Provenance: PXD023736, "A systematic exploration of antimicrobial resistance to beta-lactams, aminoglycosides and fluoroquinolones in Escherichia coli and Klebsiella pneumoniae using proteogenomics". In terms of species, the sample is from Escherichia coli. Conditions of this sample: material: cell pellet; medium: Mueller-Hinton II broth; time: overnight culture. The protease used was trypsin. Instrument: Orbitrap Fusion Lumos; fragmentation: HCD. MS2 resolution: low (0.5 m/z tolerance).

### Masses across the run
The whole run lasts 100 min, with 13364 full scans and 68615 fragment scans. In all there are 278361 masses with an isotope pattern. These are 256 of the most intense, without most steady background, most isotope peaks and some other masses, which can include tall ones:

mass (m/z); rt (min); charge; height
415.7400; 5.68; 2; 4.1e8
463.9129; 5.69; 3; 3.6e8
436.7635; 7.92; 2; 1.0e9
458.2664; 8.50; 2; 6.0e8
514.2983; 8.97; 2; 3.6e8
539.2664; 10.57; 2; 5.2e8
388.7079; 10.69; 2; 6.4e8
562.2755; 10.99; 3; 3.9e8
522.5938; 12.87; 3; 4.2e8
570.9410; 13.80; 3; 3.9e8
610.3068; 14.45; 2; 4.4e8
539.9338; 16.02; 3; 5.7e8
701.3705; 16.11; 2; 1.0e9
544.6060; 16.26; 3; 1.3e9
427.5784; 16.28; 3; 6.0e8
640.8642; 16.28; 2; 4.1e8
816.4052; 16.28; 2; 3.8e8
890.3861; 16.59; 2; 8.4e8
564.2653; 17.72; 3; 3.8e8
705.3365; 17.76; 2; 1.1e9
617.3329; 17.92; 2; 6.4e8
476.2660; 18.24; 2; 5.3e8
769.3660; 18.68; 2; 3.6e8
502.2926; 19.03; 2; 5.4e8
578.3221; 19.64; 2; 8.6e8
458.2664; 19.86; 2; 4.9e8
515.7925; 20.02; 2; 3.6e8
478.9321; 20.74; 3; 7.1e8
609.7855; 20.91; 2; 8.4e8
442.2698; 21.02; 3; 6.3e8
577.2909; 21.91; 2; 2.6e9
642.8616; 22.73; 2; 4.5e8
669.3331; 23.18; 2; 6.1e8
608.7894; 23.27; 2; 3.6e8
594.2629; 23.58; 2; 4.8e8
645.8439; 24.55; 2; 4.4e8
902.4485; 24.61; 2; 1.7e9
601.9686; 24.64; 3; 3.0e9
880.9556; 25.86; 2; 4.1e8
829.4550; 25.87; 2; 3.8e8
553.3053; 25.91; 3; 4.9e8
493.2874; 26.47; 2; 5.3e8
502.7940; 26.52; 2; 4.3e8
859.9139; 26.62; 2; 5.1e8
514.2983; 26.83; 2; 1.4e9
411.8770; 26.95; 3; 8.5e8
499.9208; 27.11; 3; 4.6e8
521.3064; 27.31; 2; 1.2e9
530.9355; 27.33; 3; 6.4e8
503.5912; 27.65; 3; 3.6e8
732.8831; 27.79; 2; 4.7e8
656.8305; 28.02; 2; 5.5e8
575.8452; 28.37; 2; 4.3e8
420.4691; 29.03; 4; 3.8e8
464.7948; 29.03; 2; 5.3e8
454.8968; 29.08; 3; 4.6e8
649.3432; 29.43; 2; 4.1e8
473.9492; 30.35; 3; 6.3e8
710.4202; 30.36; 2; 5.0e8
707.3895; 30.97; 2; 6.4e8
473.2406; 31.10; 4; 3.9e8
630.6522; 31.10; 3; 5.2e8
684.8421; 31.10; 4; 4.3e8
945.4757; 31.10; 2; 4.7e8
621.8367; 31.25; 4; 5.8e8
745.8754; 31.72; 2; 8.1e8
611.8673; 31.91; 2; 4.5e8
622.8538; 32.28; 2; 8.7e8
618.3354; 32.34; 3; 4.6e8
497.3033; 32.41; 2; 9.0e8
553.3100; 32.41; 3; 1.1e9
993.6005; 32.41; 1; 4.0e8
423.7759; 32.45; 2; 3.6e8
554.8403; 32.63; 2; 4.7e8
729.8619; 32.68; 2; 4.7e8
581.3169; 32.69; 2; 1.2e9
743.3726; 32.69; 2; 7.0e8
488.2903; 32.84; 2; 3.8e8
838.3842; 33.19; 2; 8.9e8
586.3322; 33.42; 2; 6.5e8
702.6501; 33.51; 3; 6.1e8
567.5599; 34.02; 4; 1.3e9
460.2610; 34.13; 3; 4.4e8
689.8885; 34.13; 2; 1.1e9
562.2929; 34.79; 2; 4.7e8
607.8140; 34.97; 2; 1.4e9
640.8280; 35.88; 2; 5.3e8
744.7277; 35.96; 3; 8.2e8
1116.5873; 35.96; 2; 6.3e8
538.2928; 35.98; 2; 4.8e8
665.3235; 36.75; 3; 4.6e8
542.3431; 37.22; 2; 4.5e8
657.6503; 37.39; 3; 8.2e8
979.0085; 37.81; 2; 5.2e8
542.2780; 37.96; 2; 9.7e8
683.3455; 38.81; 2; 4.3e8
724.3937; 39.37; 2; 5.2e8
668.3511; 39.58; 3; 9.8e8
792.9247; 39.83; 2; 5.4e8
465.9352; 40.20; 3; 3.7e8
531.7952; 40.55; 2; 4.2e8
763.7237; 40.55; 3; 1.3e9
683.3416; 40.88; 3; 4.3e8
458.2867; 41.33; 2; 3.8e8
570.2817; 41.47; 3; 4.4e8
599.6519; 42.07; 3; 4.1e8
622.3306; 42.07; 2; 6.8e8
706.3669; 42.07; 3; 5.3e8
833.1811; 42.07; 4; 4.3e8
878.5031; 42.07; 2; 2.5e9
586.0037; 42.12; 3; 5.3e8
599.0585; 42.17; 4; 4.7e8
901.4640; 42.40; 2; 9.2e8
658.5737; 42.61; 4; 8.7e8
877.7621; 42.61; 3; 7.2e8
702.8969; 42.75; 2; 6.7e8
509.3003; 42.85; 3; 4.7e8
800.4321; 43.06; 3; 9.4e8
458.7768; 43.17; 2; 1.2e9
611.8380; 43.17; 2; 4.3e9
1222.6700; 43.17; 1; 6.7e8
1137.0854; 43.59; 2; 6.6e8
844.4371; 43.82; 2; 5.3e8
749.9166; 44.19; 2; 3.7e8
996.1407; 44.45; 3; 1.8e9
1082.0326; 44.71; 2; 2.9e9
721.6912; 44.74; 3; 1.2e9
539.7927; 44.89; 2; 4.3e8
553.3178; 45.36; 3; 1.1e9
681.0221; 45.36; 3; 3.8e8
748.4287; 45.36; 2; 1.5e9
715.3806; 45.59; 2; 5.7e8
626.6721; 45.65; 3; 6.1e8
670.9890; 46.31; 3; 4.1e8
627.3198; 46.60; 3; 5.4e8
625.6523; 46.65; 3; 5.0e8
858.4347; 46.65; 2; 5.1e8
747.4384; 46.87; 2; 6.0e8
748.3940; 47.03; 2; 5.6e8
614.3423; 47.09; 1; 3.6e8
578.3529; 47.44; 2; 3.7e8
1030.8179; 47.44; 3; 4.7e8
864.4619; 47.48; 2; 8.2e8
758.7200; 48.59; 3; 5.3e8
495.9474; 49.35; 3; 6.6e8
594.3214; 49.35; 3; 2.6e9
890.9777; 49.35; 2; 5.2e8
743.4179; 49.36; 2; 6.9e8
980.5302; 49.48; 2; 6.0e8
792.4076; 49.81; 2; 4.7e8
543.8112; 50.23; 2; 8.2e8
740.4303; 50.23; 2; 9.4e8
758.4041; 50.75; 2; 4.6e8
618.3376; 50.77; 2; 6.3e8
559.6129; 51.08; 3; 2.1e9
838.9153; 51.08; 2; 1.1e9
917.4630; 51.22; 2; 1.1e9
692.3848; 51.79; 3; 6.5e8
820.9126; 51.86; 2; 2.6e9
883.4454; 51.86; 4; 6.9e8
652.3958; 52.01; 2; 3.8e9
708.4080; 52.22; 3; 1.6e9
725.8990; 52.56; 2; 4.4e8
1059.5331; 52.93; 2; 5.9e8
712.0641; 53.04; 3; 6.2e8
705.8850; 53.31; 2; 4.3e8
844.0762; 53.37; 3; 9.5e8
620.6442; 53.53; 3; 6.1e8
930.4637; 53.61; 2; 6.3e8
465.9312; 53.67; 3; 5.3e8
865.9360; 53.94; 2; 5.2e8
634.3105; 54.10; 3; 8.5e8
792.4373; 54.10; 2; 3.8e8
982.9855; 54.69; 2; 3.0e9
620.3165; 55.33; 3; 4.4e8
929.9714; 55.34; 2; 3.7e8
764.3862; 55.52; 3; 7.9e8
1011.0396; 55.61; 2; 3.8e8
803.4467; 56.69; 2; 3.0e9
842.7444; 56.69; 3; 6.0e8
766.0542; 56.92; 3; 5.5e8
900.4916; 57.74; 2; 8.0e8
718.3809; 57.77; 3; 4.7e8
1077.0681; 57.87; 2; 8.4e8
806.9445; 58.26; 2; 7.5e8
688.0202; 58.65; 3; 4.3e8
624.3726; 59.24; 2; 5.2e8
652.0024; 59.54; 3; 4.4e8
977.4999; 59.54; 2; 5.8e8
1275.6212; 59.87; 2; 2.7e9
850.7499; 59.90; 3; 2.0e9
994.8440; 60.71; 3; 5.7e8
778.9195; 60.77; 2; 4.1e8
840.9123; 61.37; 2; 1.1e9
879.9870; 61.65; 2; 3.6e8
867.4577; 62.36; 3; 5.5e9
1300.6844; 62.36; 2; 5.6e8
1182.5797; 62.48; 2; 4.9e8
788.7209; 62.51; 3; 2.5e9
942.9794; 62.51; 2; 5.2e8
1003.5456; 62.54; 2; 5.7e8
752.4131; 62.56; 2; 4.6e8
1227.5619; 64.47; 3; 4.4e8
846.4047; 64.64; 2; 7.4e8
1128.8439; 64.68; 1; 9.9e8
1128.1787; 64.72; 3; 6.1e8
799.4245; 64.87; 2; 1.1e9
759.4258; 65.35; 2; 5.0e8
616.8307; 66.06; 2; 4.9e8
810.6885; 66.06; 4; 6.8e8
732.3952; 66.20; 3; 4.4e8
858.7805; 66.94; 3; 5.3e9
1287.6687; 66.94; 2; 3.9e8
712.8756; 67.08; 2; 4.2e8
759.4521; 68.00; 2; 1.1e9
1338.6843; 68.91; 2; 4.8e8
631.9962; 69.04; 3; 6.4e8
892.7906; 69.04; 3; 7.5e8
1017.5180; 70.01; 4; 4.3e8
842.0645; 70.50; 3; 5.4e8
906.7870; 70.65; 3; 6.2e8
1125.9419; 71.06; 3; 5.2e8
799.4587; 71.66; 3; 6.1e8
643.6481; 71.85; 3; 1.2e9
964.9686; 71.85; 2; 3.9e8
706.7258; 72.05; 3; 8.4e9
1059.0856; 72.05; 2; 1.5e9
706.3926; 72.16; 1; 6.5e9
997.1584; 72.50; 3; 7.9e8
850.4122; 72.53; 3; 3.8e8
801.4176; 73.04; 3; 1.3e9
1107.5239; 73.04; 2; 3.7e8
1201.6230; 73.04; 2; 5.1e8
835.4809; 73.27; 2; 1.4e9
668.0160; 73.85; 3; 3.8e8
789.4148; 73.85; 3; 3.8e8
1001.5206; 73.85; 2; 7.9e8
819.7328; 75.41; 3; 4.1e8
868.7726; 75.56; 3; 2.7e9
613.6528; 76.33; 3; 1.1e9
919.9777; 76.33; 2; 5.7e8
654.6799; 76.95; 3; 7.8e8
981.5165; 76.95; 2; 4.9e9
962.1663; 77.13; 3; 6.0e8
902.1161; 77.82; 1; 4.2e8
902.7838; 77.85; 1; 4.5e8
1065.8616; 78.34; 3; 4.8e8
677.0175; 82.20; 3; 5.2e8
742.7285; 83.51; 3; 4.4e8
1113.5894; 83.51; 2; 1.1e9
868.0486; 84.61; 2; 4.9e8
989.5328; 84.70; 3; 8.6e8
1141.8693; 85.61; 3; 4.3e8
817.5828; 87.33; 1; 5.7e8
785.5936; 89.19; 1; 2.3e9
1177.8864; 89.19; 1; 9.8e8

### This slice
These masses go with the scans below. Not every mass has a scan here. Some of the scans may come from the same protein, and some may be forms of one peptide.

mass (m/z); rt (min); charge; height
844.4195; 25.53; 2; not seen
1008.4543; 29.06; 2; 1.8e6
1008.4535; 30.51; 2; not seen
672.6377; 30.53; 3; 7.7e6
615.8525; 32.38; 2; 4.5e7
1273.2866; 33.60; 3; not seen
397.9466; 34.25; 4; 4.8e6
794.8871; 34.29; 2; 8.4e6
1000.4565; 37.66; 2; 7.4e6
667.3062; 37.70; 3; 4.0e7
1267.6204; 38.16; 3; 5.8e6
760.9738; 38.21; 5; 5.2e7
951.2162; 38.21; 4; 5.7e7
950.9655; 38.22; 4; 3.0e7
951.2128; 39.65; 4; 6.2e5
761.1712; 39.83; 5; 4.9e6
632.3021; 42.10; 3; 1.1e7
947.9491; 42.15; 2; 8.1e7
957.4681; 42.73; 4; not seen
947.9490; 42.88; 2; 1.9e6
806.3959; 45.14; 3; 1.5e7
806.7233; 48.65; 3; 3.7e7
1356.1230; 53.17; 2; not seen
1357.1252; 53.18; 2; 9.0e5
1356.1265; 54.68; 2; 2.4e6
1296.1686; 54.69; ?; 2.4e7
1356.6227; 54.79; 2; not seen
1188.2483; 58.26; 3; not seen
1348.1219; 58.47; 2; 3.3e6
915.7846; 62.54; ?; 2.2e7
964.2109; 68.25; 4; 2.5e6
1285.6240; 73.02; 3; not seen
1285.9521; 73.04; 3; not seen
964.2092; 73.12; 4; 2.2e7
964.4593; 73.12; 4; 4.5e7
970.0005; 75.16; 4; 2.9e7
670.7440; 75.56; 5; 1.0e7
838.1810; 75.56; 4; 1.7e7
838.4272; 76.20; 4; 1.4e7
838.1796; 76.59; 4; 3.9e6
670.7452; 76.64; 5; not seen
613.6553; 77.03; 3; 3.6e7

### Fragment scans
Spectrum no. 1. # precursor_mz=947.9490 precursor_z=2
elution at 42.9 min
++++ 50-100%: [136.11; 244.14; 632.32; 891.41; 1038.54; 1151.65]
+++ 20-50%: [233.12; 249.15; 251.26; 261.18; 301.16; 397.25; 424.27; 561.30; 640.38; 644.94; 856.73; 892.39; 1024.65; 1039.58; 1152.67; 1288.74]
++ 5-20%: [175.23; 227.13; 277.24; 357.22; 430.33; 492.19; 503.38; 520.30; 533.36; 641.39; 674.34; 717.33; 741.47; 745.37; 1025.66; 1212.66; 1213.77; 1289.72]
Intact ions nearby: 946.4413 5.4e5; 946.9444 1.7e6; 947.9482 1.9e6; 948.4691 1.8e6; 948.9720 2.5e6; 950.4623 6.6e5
Proposed peptide: YLQDYGMGPETPLGEPK
Match confidence: 0.99
Source protein: Fumarate reductase flavoprotein subunit (frdA, P00363)
Peak annotations: 244.14 y2, 640.38 y6, 249.15 a2, 1024.65 y10, 430.33 y4, 503.38 b4-NH3, 277.24 b2, 1212.66 y12, 492.19 a4, 1025.66 y10 iso1, 1213.77 y12 iso1, 741.47 y7, 227.13 y2-NH3, 641.39 y6 iso1, 520.30 b4

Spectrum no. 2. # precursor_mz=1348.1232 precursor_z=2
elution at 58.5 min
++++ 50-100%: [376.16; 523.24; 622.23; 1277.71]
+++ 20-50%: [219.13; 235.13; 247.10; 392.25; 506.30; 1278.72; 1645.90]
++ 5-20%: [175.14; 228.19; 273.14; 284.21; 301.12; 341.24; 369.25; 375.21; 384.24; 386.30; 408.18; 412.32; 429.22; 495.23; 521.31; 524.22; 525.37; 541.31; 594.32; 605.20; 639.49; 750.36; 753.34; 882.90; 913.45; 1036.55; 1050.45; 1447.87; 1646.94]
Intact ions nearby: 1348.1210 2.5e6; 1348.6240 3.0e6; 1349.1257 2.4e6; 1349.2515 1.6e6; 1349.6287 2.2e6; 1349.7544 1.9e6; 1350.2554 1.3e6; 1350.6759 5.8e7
Proposed peptide: DMEFVQYHPTGLPGSGILMTEGC[Carbamidomethyl]R
Match confidence: 0.99
Source protein: Fumarate reductase flavoprotein subunit (frdA, P00363)
Peak annotations: 376.16 b3, 1277.71 y12, 523.24 b4, 622.23 y5 or b5, 247.10 b2, 1645.90 y16, 392.25 y3, 1278.72 y12 iso1, 219.13 a2, 1646.94 y16 iso1, 375.21 y3-NH3, 913.45 b7, 639.49 y12(2+), 1050.45 b8, 1036.55 y9, 750.36 b6, 175.14 y1, 753.34 y6, 524.22 b4 iso1, 521.31 y4, 605.20 y5-NH3 or b5-NH3, 1447.87 y14, 594.32 a5, 495.23 a4

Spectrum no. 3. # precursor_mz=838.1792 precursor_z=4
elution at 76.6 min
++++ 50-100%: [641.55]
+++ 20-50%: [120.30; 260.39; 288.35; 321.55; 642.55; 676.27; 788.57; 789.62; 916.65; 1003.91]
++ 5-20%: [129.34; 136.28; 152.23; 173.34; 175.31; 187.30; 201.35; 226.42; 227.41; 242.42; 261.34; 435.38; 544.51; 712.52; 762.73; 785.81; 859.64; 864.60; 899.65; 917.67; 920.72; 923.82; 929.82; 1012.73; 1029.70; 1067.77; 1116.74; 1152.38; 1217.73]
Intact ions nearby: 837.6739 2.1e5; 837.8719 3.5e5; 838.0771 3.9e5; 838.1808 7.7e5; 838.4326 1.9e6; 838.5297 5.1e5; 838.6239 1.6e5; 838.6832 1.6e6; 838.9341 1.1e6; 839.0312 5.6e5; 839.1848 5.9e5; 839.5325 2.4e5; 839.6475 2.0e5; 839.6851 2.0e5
Proposed peptide: TWFAADKTGFHMLHTLFQTSLQFPQIQR
Match confidence: 0.90
Source protein: Fumarate reductase flavoprotein subunit (frdA, P00363)
Peak annotations: 641.55 y5, 788.57 y6, 288.35 b2, 916.65 y7, 260.39 a2, 642.55 y5 iso1, 321.55 y5(2+), 120.30 F immonium, 789.62 y6 iso1, 152.23 y2(2+), 917.67 y7 iso1, 929.82 b16(2+), 175.31 y1, 899.65 y7-NH3, 1029.70 y8, 1152.38 b20-H2O(2+), 1012.73 y8-NH3, 544.51 y4, 920.72 b16-H2O(2+), 1217.73 y10 or b21(2+), 435.38 b3, 1116.74 y9

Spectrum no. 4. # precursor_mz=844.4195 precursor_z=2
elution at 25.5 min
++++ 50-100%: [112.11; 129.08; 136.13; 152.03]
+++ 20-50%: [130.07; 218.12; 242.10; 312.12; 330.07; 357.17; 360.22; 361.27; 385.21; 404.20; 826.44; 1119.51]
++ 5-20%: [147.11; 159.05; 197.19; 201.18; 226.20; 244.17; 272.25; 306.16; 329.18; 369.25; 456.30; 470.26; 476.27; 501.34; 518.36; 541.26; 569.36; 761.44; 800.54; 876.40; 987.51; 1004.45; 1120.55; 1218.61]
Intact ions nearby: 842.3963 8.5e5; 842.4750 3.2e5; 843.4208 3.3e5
Proposed peptide: LKDLVN[Deamidated]QDGGENWAK
Match confidence: 0.95
Lower-ranked matches: LKDLVNQ[Deamidated]DGGENWAK (0.05)
Source protein: Fumarate reductase flavoprotein subunit (frdA, P00363)
Peak annotations (best match): 129.08 y1-H2O, 1119.51 y10, 357.17 b3, 218.12 y2, 242.10 b2, 404.20 y3, 518.36 y4, 201.18 y2-NH3, 1120.55 y10 iso1, 147.11 y1, 159.05 W immonium, 1004.45 y9, 1218.61 y11, 761.44 y7, 470.26 b4, 569.36 b5, 329.18 a3, 541.26 a5, 876.40 y8

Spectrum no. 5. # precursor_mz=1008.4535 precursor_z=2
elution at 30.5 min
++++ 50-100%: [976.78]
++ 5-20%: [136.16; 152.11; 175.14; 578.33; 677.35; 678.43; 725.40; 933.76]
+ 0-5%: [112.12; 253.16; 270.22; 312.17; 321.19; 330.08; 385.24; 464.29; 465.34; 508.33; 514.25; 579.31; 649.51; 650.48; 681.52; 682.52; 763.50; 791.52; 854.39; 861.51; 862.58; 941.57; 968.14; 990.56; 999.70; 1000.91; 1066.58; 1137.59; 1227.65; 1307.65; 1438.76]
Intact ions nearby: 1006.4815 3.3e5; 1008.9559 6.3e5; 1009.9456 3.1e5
Proposed peptide: IRDEMGLAM[Oxidation]EEGC[Carbamidomethyl]GIYR
Match confidence: 0.50
Lower-ranked matches: IRDEM[Oxidation]GLAMEEGC[Carbamidomethyl]GIYR (0.40)
Source protein: Fumarate reductase flavoprotein subunit (frdA, P00363)
Peak annotations (best match): 136.16 Y immonium, 175.14 y1, 677.35 y12-H2O(2+), 725.40 y6, 253.16 b2-NH3, 385.24 b3, 514.25 b4, 854.39 y7, 999.70 p-H2O(2+), 321.19 y2-NH3, 270.22 b2, 508.33 y4

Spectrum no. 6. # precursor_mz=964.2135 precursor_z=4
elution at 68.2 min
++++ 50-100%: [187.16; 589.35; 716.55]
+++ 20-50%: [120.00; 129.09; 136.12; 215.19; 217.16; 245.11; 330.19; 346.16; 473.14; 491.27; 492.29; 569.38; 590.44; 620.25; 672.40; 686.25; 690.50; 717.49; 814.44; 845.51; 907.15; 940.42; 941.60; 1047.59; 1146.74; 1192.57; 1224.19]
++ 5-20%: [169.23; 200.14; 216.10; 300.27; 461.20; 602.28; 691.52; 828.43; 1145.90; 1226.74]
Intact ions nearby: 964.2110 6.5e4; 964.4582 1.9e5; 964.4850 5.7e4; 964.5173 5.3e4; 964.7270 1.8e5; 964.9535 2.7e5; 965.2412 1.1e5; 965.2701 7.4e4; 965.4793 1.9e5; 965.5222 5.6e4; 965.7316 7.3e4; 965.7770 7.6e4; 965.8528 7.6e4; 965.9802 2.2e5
Proposed peptide: ITDTSSVFNTDLLYTIELGHGLNVAEC[Carbamidomethyl]M[Oxidation]AHSAMAR
Match confidence: 0.55
Lower-ranked matches: ITDTSSVFNTDLLYTIELGHGLNVAEC[Carbamidomethyl]MAHSAM[Oxidation]AR (0.05)
Source protein: Fumarate reductase flavoprotein subunit (frdA, P00363), if the peptide is right
Peak annotations (best match): 187.16 a2, 136.12 Y immonium, 120.00 F immonium, 1224.19 y22(2+), 215.19 b2, 330.19 b3, 672.40 y6, 686.25 b7-H2O

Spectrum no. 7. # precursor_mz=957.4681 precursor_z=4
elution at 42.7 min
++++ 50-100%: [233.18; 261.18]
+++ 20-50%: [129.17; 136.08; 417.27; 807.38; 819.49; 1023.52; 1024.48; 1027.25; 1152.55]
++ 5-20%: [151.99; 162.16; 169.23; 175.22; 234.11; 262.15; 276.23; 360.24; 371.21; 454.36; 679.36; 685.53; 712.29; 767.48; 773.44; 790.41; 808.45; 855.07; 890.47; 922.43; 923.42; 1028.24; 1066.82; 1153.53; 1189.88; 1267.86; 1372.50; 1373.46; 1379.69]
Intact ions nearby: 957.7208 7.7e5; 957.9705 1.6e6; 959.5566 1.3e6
Proposed peptide: [Delta:H(2)C(2)]-AYVGVDPVKEPIPVRPTAHYTMGGIETDQNC[Carbamidomethyl]ETR
Match confidence: 0.40
Source protein: Fumarate reductase flavoprotein subunit (frdA, P00363), if the peptide is right
Peak annotations: 233.18 a2, 261.18 b2, 417.27 b4, 1023.52 y8, 136.08 Y immonium, 807.38 y6, 1152.55 y9, 1027.25 b19(2+), 1024.48 y8 iso1, 1372.50 y24(2+), 922.43 y7, 360.24 b3, 773.44 b21(3+), 1153.53 y9 iso1, 855.07 b24(3+), 1379.69 y12, 679.36 y5, 808.45 y6 iso1, 276.23 y2, 175.22 y1, 923.42 y7 iso1, 1189.88 y32(3+), 790.41 y6-NH3

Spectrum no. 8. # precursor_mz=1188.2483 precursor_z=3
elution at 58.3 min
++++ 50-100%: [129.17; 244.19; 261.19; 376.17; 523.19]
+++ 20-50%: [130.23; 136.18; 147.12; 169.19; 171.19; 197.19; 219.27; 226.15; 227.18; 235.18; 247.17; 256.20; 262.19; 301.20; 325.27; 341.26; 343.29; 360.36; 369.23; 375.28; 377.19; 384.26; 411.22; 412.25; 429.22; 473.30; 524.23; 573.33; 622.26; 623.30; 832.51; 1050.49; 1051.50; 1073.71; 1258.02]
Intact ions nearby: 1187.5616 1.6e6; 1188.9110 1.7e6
Relative to scan 2, the neutral mass is about 867.49 Da heavier. The peaks in common include that scan's b2, b3, b4 and b8.
Proposed peptide: DMEFVQYHPTGLPGSGILMTEGC[Carbamidomethyl]RGEGGILVNK
Match confidence: 0.90
Source protein: Fumarate reductase flavoprotein subunit (frdA, P00363)
Peak annotations: 261.19 y2, 376.17 b3, 129.17 y1-H2O, 523.19 b4, 244.19 y2-NH3, 247.17 b2, 622.26 b5, 136.18 Y immonium, 147.12 y1, 360.36 y3, 377.19 b3 iso1, 343.29 y3-NH3, 473.30 y4, 1050.49 b8

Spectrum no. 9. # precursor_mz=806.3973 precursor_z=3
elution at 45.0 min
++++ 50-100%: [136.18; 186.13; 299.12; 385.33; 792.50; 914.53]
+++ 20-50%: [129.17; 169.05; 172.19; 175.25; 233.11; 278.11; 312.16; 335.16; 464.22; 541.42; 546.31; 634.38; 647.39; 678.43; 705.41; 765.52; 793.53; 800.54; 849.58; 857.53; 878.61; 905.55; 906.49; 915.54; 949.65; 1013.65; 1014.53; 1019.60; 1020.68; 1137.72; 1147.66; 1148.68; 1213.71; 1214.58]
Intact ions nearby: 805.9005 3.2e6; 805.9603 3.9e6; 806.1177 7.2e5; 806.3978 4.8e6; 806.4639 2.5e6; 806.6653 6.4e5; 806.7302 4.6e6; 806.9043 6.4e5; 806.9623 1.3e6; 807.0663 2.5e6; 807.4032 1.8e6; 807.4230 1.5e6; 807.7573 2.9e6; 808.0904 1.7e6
Proposed peptide: YNTNGGIVTGDGMGMALSHGVPLR
Match confidence: 0.99
Source protein: Fumarate reductase flavoprotein subunit (frdA, P00363)
Peak annotations: 136.18 Y immonium, 385.33 y3, 765.52 y7, 949.65 y9, 175.25 y1, 1137.72 y11, 678.43 y6, 541.42 y5, 278.11 b2, 878.61 y8, 849.58 y17(2+)

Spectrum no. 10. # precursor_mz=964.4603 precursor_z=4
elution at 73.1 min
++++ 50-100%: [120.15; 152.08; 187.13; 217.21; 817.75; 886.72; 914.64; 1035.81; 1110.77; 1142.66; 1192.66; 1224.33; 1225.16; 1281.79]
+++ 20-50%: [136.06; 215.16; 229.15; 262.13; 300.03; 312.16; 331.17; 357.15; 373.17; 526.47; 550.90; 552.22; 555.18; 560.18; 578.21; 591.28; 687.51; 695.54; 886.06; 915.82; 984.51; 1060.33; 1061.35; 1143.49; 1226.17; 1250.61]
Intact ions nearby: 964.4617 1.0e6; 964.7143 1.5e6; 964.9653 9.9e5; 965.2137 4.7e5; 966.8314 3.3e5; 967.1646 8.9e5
Proposed peptide: ITDTSSVFNTDLLYTIELGHGLNVAEC[Carbamidomethyl]MAHSAM[Oxidation]AR via the M+1 peak
Match confidence: 0.60
Lower-ranked matches: ITDTSSVFNTDLLYTIELGHGLN[Deamidated]VAEC[Carbamidomethyl]MAHSAM[Oxidation]AR (0.10); ITDTSSVFN[Deamidated]TDLLYTIELGHGLNVAEC[Carbamidomethyl]MAHSAM[Oxidation]AR (0.05)
Source protein: Fumarate reductase flavoprotein subunit (frdA, P00363), if the peptide is right
Peak annotations (best match): 914.64 y17(2+), 187.13 a2, 1142.66 y21(2+), 1224.33 y22(2+), 120.15 F immonium, 1035.81 y19(2+), 215.16 b2, 136.06 Y immonium, 1250.61 y11

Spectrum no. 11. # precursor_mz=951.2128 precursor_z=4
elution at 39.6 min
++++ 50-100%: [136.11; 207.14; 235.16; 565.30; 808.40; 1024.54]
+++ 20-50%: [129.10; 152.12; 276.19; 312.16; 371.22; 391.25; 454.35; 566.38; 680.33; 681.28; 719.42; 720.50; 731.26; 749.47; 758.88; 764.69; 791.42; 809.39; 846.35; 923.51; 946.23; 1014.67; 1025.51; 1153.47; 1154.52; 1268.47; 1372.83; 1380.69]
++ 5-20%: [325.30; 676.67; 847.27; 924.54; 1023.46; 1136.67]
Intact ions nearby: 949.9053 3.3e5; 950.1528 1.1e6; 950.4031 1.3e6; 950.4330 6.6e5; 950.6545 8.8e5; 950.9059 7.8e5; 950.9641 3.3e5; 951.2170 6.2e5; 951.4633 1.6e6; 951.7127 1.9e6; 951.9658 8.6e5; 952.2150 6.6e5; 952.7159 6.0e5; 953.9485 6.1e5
Proposed peptide: AYVGVDPVKEPIPVRPTAHYTMGGIETDQN[Deamidated]C[Carbamidomethyl]ETR
Match confidence: 0.85
Source protein: Fumarate reductase flavoprotein subunit (frdA, P00363)
Peak annotations: 235.16 b2, 565.30 y4, 136.11 Y immonium, 207.14 a2, 1024.54 y8, 808.40 y6, 680.33 y5, 1153.47 y9, 391.25 b4, 276.19 y2, 764.69 b21(3+), 923.51 y7, 1025.51 y8 iso1, 809.39 y6 iso1, 566.38 y4 iso1, 1154.52 y9 iso1, 1268.47 b24(2+), 846.35 b24(3+), 1372.83 y24(2+), 681.28 y5 iso1, 791.42 y6-NH3, 1380.69 y12, 676.67 b19(3+), 924.54 y7 iso1

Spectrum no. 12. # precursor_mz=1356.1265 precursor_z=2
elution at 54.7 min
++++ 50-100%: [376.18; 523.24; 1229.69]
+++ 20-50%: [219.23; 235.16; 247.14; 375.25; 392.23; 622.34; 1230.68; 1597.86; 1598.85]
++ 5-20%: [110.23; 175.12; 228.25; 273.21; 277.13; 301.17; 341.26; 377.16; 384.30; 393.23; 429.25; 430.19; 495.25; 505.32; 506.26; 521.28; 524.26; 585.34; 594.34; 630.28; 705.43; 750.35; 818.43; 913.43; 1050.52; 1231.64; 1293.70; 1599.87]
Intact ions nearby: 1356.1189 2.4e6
Against scan 2, the neutral mass is about 16.01 Da heavier. The peaks in common include scan 2's b3, b4, b6, b7, b8, y1, y3 and y4. Shifted by that mass: that scan's y12 to 1293.70.
Proposed peptide: DMEFVQYHPTGLPGSGILM[Oxidation]TEGC[Carbamidomethyl]R
Match confidence: 0.90
Source protein: Fumarate reductase flavoprotein subunit (frdA, P00363)
Peak annotations: 376.18 b3, 523.24 b4, 622.34 y5 or b5, 247.14 b2, 392.23 y3, 219.23 a2, 375.25 y3-NH3, 521.28 y4, 913.43 b7, 1050.52 b8, 750.35 b6, 175.12 y1, 524.26 b4 iso1, 1293.70 y12, 110.23 H immonium, 377.16 b3 iso1, 495.25 a4, 506.26 b4-NH3, 505.32 b4-H2O, 393.23 y3 iso1, 594.34 a5

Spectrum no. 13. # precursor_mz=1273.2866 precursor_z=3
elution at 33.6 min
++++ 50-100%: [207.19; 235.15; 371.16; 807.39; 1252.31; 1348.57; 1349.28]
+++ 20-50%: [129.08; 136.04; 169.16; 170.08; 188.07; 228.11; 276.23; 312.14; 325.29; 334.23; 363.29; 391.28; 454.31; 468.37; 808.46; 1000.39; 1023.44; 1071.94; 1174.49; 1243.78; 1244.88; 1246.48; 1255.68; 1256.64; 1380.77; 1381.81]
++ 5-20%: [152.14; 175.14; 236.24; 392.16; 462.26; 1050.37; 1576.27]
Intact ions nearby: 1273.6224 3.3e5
Proposed peptide: AYVGVDPVKEPIPVRPTAHYTM[Oxidation]GGIETDQNC[Carbamidomethyl]ETR via the M+1 peak
Match confidence: 0.35
Source protein: Fumarate reductase flavoprotein subunit (frdA, P00363), if the peptide is right
Peak annotations: 235.15 b2, 807.39 y6, 207.19 a2, 391.28 b4, 136.04 Y immonium, 808.46 y6 iso1, 276.23 y2, 334.23 b3, 1071.94 y28(3+), 1000.39 y17(2+) or y26-H2O(3+), 363.29 a4, 1023.44 y8, 175.14 y1, 1050.37 y18(2+)

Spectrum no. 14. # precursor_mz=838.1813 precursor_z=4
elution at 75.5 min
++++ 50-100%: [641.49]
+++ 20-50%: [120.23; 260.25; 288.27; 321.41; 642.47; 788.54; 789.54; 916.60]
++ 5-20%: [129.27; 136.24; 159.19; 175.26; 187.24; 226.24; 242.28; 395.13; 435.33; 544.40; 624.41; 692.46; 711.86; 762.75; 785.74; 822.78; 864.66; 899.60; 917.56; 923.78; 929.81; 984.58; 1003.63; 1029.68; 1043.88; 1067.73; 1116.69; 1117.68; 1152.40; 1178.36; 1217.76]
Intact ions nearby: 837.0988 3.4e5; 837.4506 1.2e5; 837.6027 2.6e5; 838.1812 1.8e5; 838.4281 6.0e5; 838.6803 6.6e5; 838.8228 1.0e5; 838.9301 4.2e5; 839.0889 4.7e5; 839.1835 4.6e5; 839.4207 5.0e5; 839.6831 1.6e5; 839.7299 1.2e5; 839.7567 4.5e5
Same precursor as scan 3. Recurring here: that scan's y1, y4, y5, y5(2+), y6, y7, y8 and y9.
Proposed peptide: TWFAADKTGFHMLHTLFQTSLQFPQIQR
Match confidence: 0.90
Source protein: Fumarate reductase flavoprotein subunit (frdA, P00363)
Peak annotations: 641.49 y5, 788.54 y6, 288.27 b2, 916.60 y7, 260.25 a2, 321.41 y5(2+), 120.23 F immonium, 642.47 y5 iso1, 789.54 y6 iso1, 929.81 b16(2+), 917.56 y7 iso1, 175.26 y1, 1029.68 y8, 899.60 y7-NH3, 544.40 y4, 159.19 W immonium, 1152.40 b20-H2O(2+), 1117.68 b19(2+), 711.86 b18(3+), 1116.69 y9, 435.33 b3, 624.41 y5-NH3, 1217.76 y10, 692.46 b6, 822.78 b14(2+)

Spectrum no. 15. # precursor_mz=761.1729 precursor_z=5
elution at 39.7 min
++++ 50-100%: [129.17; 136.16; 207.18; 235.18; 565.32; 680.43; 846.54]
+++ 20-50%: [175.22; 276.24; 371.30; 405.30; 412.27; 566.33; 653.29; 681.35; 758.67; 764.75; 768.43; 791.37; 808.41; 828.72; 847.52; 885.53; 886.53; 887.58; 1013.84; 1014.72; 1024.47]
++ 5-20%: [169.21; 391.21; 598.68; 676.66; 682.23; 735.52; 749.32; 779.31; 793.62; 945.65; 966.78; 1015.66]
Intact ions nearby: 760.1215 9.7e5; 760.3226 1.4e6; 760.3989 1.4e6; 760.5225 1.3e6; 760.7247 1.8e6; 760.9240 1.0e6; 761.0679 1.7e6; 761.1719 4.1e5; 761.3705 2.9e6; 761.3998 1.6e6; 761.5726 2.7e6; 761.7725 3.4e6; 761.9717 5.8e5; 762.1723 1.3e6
Same neutral mass as scan 11, at another charge and at about the same time. Recurring here: that scan's b19(3+), b21(3+), b24(3+), y2, y4, y5, y6 and y8.
Proposed peptide: AYVGVDPVKEPIPVRPTAHYTMGGIETDQN[Deamidated]C[Carbamidomethyl]ETR
Match confidence: 0.85
Source protein: Fumarate reductase flavoprotein subunit (frdA, P00363)
Peak annotations: 136.16 Y immonium, 207.18 a2, 680.43 y5, 565.32 y4, 235.18 b2, 846.54 b24(3+), 276.24 y2, 764.75 b21(3+), 791.37 y6-NH3, 405.30 y3, 808.41 y6, 175.22 y1, 566.33 y4 iso1, 681.35 y5 iso1, 1024.47 y8, 391.21 b4, 945.65 b18(2+), 676.66 b19(3+)

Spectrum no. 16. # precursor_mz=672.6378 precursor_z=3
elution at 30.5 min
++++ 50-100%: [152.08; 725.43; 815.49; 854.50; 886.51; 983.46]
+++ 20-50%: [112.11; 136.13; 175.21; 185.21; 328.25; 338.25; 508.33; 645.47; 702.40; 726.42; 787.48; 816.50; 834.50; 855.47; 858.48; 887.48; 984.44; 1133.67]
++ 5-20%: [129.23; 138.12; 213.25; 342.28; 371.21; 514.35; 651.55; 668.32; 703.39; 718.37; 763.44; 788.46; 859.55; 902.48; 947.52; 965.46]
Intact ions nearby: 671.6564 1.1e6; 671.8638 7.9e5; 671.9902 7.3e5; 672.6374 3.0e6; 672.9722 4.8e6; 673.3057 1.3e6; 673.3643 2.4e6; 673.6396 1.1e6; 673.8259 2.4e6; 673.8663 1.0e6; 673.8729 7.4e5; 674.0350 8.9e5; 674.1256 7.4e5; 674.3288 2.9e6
Proposed peptide: IRDEMGLAM[Oxidation]EEGC[Carbamidomethyl]GIYR
Match confidence: 0.98
Source protein: Fumarate reductase flavoprotein subunit (frdA, P00363)
Peak annotations: 725.43 y6, 983.46 y8, 815.49 b7, 886.51 b8, 854.50 y7, 702.40 b6, 508.33 y4, 136.13 Y immonium, 175.21 y1, 787.48 a7, 726.42 y6 iso1, 338.25 y2, 887.48 b8 iso1, 984.44 y8 iso1, 855.47 y7 iso1, 645.47 b5, 668.32 y5, 514.35 b4, 703.39 b6 iso1, 965.46 y8-H2O

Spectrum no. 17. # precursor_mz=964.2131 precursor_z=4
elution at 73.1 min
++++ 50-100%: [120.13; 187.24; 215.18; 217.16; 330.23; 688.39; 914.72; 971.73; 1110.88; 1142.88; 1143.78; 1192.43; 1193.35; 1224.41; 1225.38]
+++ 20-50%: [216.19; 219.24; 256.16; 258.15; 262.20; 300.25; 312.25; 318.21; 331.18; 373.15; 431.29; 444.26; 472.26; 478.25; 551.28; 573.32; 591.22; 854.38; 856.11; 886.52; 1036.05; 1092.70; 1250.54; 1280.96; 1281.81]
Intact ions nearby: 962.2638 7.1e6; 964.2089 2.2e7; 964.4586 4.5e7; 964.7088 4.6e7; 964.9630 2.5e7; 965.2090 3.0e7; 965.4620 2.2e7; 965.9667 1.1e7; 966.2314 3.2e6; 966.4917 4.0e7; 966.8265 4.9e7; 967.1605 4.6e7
Proposed peptide: ITDTSSVFNTDLLYTIELGHGLNVAEC[Carbamidomethyl]MAHSAM[Oxidation]AR
Match confidence: 0.90
Source protein: Fumarate reductase flavoprotein subunit (frdA, P00363)
Peak annotations: 1224.41 y22(2+), 187.24 a2, 1142.88 y21(2+), 120.13 F immonium, 914.72 y17(2+), 215.18 b2, 330.23 b3, 688.39 y6, 551.28 y5, 854.38 y23(3+), 1250.54 y11, 1280.96 y23(2+), 431.29 b4

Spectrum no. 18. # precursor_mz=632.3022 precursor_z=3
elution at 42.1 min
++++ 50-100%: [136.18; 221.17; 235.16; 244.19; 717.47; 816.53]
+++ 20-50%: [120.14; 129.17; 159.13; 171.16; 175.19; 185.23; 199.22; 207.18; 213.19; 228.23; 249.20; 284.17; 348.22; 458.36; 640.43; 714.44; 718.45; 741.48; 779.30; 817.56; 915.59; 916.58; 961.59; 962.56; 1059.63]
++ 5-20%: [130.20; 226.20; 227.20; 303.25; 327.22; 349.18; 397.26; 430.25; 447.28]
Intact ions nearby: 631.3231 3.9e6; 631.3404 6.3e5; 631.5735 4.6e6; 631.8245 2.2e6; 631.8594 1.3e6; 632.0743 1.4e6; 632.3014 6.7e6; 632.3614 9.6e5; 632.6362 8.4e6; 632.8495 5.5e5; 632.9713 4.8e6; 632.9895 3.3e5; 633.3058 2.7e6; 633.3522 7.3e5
The same neutral mass as scan 1, at another charge. Shared peaks include scan 1's y2, y4, y6 and y7.
Proposed peptide: YLQDYGMGPETPLGEPK
Match confidence: 0.90
Source protein: Fumarate reductase flavoprotein subunit (frdA, P00363)
Peak annotations: 136.18 Y immonium, 244.19 y2, 640.43 y6, 129.17 y1-H2O, 249.20 a2, 741.48 y7, 227.20 y2-NH3, 430.25 y4, 226.20 y2-H2O

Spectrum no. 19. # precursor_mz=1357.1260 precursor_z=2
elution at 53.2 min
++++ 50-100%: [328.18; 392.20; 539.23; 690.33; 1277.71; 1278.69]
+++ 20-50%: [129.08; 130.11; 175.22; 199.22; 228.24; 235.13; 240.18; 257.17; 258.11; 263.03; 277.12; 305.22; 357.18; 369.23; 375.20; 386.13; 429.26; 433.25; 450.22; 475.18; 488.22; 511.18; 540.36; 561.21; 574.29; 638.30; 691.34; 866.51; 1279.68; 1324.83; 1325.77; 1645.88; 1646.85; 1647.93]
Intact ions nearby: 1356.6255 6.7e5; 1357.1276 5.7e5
Proposed peptide: DM[Oxidation]EFVQYHPTGLPGSGILMTEGC[Carbamidomethyl]R via the M+2 peak
Match confidence: 0.90
Source protein: Fumarate reductase flavoprotein subunit (frdA, P00363)
Peak annotations: 392.20 y3 or b3, 1277.71 y12, 539.23 b4, 1646.85 y16 iso1, 263.03 b2, 235.13 a2, 866.51 y7, 638.30 b5, 1645.88 y16, 375.20 y3-NH3 or b3-NH3, 175.22 y1, 511.18 a4, 540.36 b4 iso1

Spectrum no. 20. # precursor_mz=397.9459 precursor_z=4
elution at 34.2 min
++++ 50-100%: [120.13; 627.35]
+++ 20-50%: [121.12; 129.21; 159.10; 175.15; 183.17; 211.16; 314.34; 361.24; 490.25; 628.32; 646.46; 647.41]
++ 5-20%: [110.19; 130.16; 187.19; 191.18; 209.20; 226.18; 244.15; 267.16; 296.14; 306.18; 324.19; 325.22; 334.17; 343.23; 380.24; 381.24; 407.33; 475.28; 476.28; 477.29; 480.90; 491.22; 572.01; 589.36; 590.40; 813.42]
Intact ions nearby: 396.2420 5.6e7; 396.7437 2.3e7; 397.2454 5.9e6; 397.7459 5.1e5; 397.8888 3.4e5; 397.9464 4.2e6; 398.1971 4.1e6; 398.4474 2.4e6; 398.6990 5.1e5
Proposed peptide: DKVSQAFWHEWR
Match confidence: 0.99
Source protein: Fumarate reductase flavoprotein subunit (frdA, P00363)
Peak annotations: 120.13 F immonium, 627.35 y4, 314.34 y4(2+), 159.10 W immonium, 175.15 y1, 361.24 y2, 490.25 y3, 628.32 y4 iso1, 226.18 b2-H2O, 407.33 y5(2+), 813.42 y5, 244.15 b2, 343.23 b3, 325.22 b3-H2O, 306.18 b6-H2O(2+), 110.19 H immonium, 491.22 y3 iso1, 480.90 y6(2+)

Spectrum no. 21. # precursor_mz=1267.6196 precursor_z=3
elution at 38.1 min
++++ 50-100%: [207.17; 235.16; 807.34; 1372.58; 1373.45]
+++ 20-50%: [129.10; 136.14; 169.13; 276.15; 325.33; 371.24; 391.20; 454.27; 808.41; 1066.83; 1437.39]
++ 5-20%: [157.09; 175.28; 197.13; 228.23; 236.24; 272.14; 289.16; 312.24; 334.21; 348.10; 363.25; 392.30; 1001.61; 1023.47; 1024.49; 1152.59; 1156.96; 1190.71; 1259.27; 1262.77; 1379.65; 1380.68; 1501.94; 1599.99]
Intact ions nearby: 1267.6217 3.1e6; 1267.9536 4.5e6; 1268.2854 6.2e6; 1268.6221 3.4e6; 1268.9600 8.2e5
Against scan 11, the neutral mass is about 0.99 Da lighter. Shared peaks include scan 11's b2, b4, y2 and y24(2+).
Proposed peptide: AYVGVDPVKEPIPVRPTAHYTMGGIETDQNC[Carbamidomethyl]ETR
Match confidence: 0.90
Source protein: Fumarate reductase flavoprotein subunit (frdA, P00363)
Peak annotations: 235.16 b2, 1372.58 y24(2+), 807.34 y6, 207.17 a2, 391.20 b4, 136.14 Y immonium, 808.41 y6 iso1, 276.15 y2, 334.21 b3, 392.30 b4 iso1, 1023.47 y8, 1156.96 y31(3+), 157.09 y1-H2O, 363.25 a4, 1152.59 y9, 1379.65 y12, 175.28 y1, 1380.68 y12 iso1

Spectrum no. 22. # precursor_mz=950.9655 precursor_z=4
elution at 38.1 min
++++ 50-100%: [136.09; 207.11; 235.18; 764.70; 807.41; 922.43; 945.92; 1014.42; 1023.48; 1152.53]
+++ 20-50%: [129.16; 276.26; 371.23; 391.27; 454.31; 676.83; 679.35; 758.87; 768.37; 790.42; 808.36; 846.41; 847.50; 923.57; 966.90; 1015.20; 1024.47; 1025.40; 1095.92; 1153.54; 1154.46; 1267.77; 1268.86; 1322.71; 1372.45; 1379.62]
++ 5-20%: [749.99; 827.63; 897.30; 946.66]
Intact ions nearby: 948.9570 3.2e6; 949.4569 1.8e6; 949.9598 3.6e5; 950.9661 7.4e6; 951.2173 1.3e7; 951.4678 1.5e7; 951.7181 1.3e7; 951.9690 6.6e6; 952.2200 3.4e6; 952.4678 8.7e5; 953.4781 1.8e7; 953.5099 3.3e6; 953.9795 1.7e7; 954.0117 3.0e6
Same neutral mass as scan 21, in a different charge state and at about the same time. The peaks in common include that scan's b2, b4, y2, y6, y8, y9, y12 and y24(2+).
Proposed peptide: AYVGVDPVKEPIPVRPTAHYTMGGIETDQNC[Carbamidomethyl]ETR
Match confidence: 0.99
Source protein: Fumarate reductase flavoprotein subunit (frdA, P00363)
Peak annotations: 235.18 b2, 207.11 a2, 136.09 Y immonium, 1023.48 y8, 1152.53 y9, 945.92 b18(2+), 807.41 y6, 1014.42 b19(2+), 764.70 b21(3+), 922.43 y7, 1153.54 y9 iso1, 1372.45 y24(2+), 846.41 b24(3+), 391.27 b4, 676.83 b19(3+), 1024.47 y8 iso1, 1379.62 y12, 276.26 y2, 679.35 y5, 790.42 y6-NH3, 923.57 y7 iso1, 808.36 y6 iso1, 1322.71 y11, 1095.92 b20(2+), 946.66 p-H2O(4+)

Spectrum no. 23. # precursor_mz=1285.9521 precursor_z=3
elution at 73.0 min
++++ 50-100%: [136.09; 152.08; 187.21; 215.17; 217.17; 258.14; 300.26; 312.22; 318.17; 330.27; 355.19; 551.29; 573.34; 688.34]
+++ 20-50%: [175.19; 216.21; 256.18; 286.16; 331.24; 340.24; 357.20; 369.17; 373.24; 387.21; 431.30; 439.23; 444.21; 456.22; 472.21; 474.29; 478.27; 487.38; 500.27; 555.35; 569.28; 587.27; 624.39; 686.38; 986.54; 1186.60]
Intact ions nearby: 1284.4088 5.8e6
Proposed peptide: ITDTSSVFNTDLLYTIELGHGLNVAEC[Carbamidomethyl]MAHSAM[Oxidation]AR via the M+2 peak
Match confidence: 0.45
Source protein: Fumarate reductase flavoprotein subunit (frdA, P00363), if the peptide is right
Peak annotations: 187.21 a2, 330.27 b3, 215.17 b2, 312.22 b3-H2O, 136.09 Y immonium, 688.34 y6, 551.29 y5, 431.30 b4, 587.27 b6-H2O, 175.19 y1, 686.38 b7-H2O, 500.27 b5-H2O

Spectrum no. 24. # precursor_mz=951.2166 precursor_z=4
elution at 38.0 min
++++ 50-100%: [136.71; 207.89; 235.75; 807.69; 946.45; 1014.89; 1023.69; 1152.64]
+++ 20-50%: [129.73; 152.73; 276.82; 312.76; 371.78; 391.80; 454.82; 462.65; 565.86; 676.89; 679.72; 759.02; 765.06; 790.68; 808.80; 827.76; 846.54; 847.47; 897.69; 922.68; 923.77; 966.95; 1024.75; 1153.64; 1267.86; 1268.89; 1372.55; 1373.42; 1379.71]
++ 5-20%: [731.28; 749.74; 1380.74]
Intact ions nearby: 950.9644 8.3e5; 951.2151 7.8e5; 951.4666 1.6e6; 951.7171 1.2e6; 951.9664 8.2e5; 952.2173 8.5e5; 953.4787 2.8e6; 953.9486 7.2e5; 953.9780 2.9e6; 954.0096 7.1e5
Proposed peptide: AYVGVDPVKEPIPVRPTAHYTMGGIETDQNC[Carbamidomethyl]ETR via the M+1 peak
Match confidence: 0.20
Lower-ranked matches: AYVGVDPVKEPIPVR[Deamidated]PTAHYTMGGIETDQNC[Carbamidomethyl]ETR (0.15)
Source protein: Fumarate reductase flavoprotein subunit (frdA, P00363), if the peptide is right
Peak annotations (best match): 1023.69 y8, 1152.64 y9, 807.69 y6, 922.68 y7, 1153.64 y9 iso1, 1024.75 y8 iso1, 1372.55 y24(2+), 1379.71 y12, 679.72 y5, 846.54 b24(3+), 808.80 y6 iso1, 790.68 y6-NH3, 1268.89 b12 or b24(2+), 923.77 y7 iso1, 1380.74 y12 iso1

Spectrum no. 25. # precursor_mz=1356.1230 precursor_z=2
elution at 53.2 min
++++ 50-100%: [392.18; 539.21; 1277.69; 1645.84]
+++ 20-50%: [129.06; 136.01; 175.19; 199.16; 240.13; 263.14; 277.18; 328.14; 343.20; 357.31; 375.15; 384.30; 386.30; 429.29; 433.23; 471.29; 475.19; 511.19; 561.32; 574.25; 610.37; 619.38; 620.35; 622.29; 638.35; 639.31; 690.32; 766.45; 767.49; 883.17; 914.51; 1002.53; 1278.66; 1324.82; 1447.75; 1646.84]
Compared with scan 2, the neutral mass is about 16.00 Da heavier. The peaks in common include scan 2's y1, y12, y14 and y16. Shifted by that mass: scan 2's b2 to 263.14, b4 to 539.21, b6 to 766.45.
Proposed peptide: DM[Oxidation]EFVQYHPTGLPGSGILMTEGC[Carbamidomethyl]R
Match confidence: 0.90
Source protein: Fumarate reductase flavoprotein subunit (frdA, P00363)
Peak annotations: 1277.69 y12, 392.18 y3 or b3, 1645.84 y16, 539.21 b4, 1278.66 y12 iso1, 766.45 b6, 638.35 b5, 1447.75 y14, 1646.84 y16 iso1, 622.29 y5, 375.15 y3-NH3 or b3-NH3, 263.14 b2, 175.19 y1, 914.51 b17-H2O(2+), 511.19 a4, 610.37 a5, 767.49 b6 iso1, 883.17 y17-H2O(2+), 136.01 Y immonium

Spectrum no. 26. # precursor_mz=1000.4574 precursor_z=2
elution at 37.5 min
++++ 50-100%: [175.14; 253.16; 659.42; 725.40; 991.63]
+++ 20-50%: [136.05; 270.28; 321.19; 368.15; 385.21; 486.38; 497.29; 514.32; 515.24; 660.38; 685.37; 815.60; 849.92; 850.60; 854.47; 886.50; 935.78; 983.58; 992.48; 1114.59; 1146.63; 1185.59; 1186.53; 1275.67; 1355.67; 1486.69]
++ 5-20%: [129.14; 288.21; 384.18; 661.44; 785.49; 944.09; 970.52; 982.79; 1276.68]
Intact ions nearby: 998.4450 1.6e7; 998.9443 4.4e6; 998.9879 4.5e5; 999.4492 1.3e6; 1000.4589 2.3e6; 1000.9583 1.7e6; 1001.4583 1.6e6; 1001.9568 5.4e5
Compared with scan 16, the neutral mass is about 15.99 Da lighter. Shared peaks include scan 16's b4, b7, b8, y1, y6, y7 and y8.
Proposed peptide: IRDEMGLAMEEGC[Carbamidomethyl]GIYR
Match confidence: 0.99
Source protein: Fumarate reductase flavoprotein subunit (frdA, P00363)
Peak annotations: 175.14 y1, 991.63 p-H2O(2+), 725.40 y6, 253.16 b2-NH3, 136.05 Y immonium, 1185.59 y10, 385.21 b3, 983.58 y8, 854.47 y7, 514.32 b4, 685.37 b6-NH3, 1355.67 y12, 321.19 y2-NH3, 1114.59 y9, 1275.67 b11, 886.50 b8, 1146.63 b10, 497.29 b4-NH3, 815.60 b7, 486.38 a4, 1486.69 y13, 270.28 b2, 1186.53 y10 iso1, 368.15 b3-NH3, 944.09 y16(2+), 1276.68 b11 iso1

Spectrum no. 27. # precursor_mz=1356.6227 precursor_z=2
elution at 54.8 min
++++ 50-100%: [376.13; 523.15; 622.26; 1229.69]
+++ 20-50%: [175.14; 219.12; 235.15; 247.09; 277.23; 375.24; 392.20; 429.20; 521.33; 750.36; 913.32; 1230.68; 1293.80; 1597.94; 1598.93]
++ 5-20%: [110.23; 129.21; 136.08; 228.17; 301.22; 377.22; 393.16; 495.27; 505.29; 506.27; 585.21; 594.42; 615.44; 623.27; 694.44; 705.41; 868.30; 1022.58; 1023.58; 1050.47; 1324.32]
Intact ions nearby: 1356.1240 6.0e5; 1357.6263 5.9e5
Proposed peptide: DMEFVQYHPTGLPGSGILM[Oxidation]TEGC[Carbamidomethyl]R via the M+1 peak
Match confidence: 0.90
Source protein: Fumarate reductase flavoprotein subunit (frdA, P00363)
Peak annotations: 376.13 b3, 523.15 b4, 622.26 y5 or b5, 392.20 y3, 247.09 b2, 219.12 a2, 175.14 y1, 750.36 b6, 1293.80 y12, 521.33 y4, 913.32 b7, 377.22 b3 iso1, 495.27 a4, 1050.47 b8, 505.29 b4-H2O, 136.08 Y immonium, 1022.58 a8, 594.42 a5, 110.23 H immonium, 393.16 y3 iso1

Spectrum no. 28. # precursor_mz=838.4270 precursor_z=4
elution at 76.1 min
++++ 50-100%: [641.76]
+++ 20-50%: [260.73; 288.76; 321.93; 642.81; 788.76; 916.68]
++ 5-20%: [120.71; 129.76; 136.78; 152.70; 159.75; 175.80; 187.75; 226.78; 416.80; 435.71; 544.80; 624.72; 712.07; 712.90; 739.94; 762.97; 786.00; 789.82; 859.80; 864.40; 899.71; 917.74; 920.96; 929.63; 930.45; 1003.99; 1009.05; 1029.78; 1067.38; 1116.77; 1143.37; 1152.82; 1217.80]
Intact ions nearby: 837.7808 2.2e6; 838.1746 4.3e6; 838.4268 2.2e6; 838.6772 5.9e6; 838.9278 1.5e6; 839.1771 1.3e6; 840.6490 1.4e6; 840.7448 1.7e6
Proposed peptide: unassigned

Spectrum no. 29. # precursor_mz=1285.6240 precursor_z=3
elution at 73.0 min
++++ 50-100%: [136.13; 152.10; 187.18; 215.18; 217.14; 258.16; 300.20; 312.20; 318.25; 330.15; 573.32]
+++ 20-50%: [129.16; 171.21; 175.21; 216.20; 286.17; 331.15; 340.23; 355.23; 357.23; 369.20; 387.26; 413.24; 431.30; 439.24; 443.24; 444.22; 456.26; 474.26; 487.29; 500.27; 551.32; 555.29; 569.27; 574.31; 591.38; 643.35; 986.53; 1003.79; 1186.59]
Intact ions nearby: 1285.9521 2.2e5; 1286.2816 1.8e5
Proposed peptide: no reliable match

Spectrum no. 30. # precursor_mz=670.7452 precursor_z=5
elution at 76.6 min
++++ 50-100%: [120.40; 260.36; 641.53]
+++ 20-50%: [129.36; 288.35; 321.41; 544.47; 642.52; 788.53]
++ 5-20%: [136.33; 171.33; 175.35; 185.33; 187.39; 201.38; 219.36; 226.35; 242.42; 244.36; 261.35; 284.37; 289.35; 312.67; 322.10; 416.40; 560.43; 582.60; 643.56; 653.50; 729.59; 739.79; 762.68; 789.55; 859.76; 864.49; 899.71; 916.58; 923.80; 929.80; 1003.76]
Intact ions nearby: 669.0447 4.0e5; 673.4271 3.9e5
Same neutral mass as scan 3, at another charge and at about the same time. The peaks in common include scan 3's b2, b16(2+), y1, y4, y5, y5(2+), y6 and y7.
Proposed peptide: TWFAADKTGFHMLHTLFQTSLQFPQIQR
Match confidence: 0.90
Source protein: Fumarate reductase flavoprotein subunit (frdA, P00363)
Peak annotations: 641.53 y5, 120.40 F immonium, 260.36 a2, 288.35 b2, 642.52 y5 iso1, 321.41 y5(2+), 788.53 y6, 544.47 y4, 416.40 y3, 175.35 y1, 916.58 y7, 789.55 y6 iso1, 929.80 b16(2+), 653.50 y16(3+), 582.60 b15(3+)

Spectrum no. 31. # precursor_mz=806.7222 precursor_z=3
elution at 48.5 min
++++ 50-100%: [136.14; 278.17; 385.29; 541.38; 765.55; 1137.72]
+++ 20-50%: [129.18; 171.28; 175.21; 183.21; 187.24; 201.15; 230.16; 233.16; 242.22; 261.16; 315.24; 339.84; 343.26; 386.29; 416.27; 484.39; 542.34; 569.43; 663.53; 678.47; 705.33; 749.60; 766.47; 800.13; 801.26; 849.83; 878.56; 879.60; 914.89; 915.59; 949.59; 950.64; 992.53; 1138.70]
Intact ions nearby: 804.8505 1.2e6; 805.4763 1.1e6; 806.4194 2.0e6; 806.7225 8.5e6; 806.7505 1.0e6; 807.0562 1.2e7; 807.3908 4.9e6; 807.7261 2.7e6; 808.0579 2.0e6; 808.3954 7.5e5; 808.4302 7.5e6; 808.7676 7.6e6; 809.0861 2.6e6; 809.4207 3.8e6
Against scan 9, this peptide measures about 0.97 Da heavier. The peaks in common include scan 9's y3, y5, y6, y7, y8, y9, y11 and y17(2+).
Proposed peptide: YNTN[Deamidated]GGIVTGDGMGMALSHGVPLR
Match confidence: 0.90
Source protein: Fumarate reductase flavoprotein subunit (frdA, P00363)
Peak annotations: 136.14 Y immonium, 385.29 y3, 541.38 y5, 765.55 y7, 278.17 b2, 1137.72 y11, 949.59 y9, 678.47 y6, 800.13 y16(2+), 175.21 y1, 878.56 y8, 849.83 y17(2+), 1138.70 y11 iso1, 261.16 b2-NH3, 766.47 y7 iso1, 569.43 y11(2+), 749.60 y15(2+), 950.64 y9 iso1, 339.84 y6(2+), 663.53 y13(2+), 879.60 y8 iso1, 484.39 y4, 542.34 y5 iso1

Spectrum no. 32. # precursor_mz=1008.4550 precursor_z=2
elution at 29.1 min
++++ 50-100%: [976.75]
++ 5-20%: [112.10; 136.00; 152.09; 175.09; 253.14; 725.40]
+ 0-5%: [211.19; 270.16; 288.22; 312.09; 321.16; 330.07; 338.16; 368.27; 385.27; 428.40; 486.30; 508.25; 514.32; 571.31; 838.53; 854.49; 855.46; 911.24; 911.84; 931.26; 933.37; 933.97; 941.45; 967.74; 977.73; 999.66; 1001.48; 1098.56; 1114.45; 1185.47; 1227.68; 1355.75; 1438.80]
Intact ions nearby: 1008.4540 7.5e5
Same neutral mass as scan 16, in a different charge state. A modification may sit on another residue here, which would move the fragments between the two sites. The peaks in common include scan 16's b4, y1, y2, y4, y6 and y7.
Proposed peptide: IRDEM[Oxidation]GLAMEEGC[Carbamidomethyl]GIYR
Match confidence: 0.98
Source protein: Fumarate reductase flavoprotein subunit (frdA, P00363)
Peak annotations: 136.00 Y immonium, 175.09 y1, 253.14 b2-NH3, 725.40 y6, 385.27 b3, 514.32 b4, 854.49 y7, 486.30 a4, 1114.45 y9, 1185.47 y10, 508.25 y4, 321.16 y2-NH3, 1355.75 y12, 999.66 p-H2O(2+), 855.46 y7 iso1, 368.27 b3-NH3, 270.16 b2, 338.16 y2

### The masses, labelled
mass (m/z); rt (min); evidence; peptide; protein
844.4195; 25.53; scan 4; LKDLVN[Deamidated]QDGGENWAK (site uncertain); frdA
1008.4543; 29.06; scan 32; IRDEM[Oxidation]GLAMEEGC[Carbamidomethyl]GIYR; frdA
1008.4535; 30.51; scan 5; IRDEMGLAM[Oxidation]EEGC[Carbamidomethyl]GIYR (site uncertain); frdA
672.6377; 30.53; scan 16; IRDEMGLAM[Oxidation]EEGC[Carbamidomethyl]GIYR; frdA
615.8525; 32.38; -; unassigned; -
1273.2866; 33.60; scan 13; AYVGVDPVKEPIPVRPTAHYTM[Oxidation]GGIETDQNC[Carbamidomethyl]ETR via the M+1 peak (only a guess); frdA, if the peptide is right
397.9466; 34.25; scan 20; DKVSQAFWHEWR; frdA
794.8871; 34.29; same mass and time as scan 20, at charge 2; DKVSQAFWHEWR; frdA
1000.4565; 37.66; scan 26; IRDEMGLAMEEGC[Carbamidomethyl]GIYR; frdA
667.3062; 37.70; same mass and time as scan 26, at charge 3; IRDEMGLAMEEGC[Carbamidomethyl]GIYR; frdA
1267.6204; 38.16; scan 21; AYVGVDPVKEPIPVRPTAHYTMGGIETDQNC[Carbamidomethyl]ETR; frdA
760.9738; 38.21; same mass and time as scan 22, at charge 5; AYVGVDPVKEPIPVRPTAHYTMGGIETDQNC[Carbamidomethyl]ETR; frdA
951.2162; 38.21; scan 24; AYVGVDPVKEPIPVRPTAHYTMGGIETDQNC[Carbamidomethyl]ETR via the M+1 peak (only a guess); frdA, if the peptide is right
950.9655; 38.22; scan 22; AYVGVDPVKEPIPVRPTAHYTMGGIETDQNC[Carbamidomethyl]ETR; frdA
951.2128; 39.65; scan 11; AYVGVDPVKEPIPVRPTAHYTMGGIETDQN[Deamidated]C[Carbamidomethyl]ETR; frdA
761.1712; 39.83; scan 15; AYVGVDPVKEPIPVRPTAHYTMGGIETDQN[Deamidated]C[Carbamidomethyl]ETR; frdA
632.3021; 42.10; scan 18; YLQDYGMGPETPLGEPK; frdA
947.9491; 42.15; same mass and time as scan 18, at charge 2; YLQDYGMGPETPLGEPK; frdA
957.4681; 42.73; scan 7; [Delta:H(2)C(2)]-AYVGVDPVKEPIPVRPTAHYTMGGIETDQNC[Carbamidomethyl]ETR (only a guess); frdA, if the peptide is right
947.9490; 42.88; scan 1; YLQDYGMGPETPLGEPK; frdA
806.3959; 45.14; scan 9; YNTNGGIVTGDGMGMALSHGVPLR; frdA
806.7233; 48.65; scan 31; YNTN[Deamidated]GGIVTGDGMGMALSHGVPLR; frdA
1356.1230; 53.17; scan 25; DM[Oxidation]EFVQYHPTGLPGSGILMTEGC[Carbamidomethyl]R; frdA
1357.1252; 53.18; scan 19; DM[Oxidation]EFVQYHPTGLPGSGILMTEGC[Carbamidomethyl]R via the M+2 peak; frdA
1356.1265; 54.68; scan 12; DMEFVQYHPTGLPGSGILM[Oxidation]TEGC[Carbamidomethyl]R; frdA
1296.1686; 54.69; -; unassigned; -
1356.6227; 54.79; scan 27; DMEFVQYHPTGLPGSGILM[Oxidation]TEGC[Carbamidomethyl]R via the M+1 peak; frdA
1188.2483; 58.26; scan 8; DMEFVQYHPTGLPGSGILMTEGC[Carbamidomethyl]RGEGGILVNK; frdA
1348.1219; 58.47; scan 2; DMEFVQYHPTGLPGSGILMTEGC[Carbamidomethyl]R; frdA
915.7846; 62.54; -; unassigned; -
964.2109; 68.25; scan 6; ITDTSSVFNTDLLYTIELGHGLNVAEC[Carbamidomethyl]M[Oxidation]AHSAMAR (uncertain); frdA, if the peptide is right
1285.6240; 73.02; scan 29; unassigned; -
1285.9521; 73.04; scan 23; ITDTSSVFNTDLLYTIELGHGLNVAEC[Carbamidomethyl]MAHSAM[Oxidation]AR via the M+2 peak (only a guess); frdA, if the peptide is right
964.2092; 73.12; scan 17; ITDTSSVFNTDLLYTIELGHGLNVAEC[Carbamidomethyl]MAHSAM[Oxidation]AR; frdA
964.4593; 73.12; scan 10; ITDTSSVFNTDLLYTIELGHGLNVAEC[Carbamidomethyl]MAHSAM[Oxidation]AR via the M+1 peak (uncertain); frdA, if the peptide is right
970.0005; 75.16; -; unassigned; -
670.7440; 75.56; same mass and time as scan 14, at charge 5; TWFAADKTGFHMLHTLFQTSLQFPQIQR; frdA
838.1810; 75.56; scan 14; TWFAADKTGFHMLHTLFQTSLQFPQIQR; frdA
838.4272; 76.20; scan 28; unassigned; -
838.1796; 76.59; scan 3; TWFAADKTGFHMLHTLFQTSLQFPQIQR; frdA
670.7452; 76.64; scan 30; TWFAADKTGFHMLHTLFQTSLQFPQIQR; frdA
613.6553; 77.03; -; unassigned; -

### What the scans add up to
- Scans 1, 2, 3, 4, 5, 8, 9, 11, 12, 14, 15, 16, 17, 18, 19, 20, 21, 22, 25, 26, 27, 30, 31 and 32: 10 peptides of Fumarate reductase flavoprotein subunit (frdA, P00363). These scans cover residues 125-152, 202-258, 263-279, 289-300, 338-371, 437-468 and 492-526 of its 602 residues. Scans 6, 7, 10, 13, 23 and 24 may belong here too.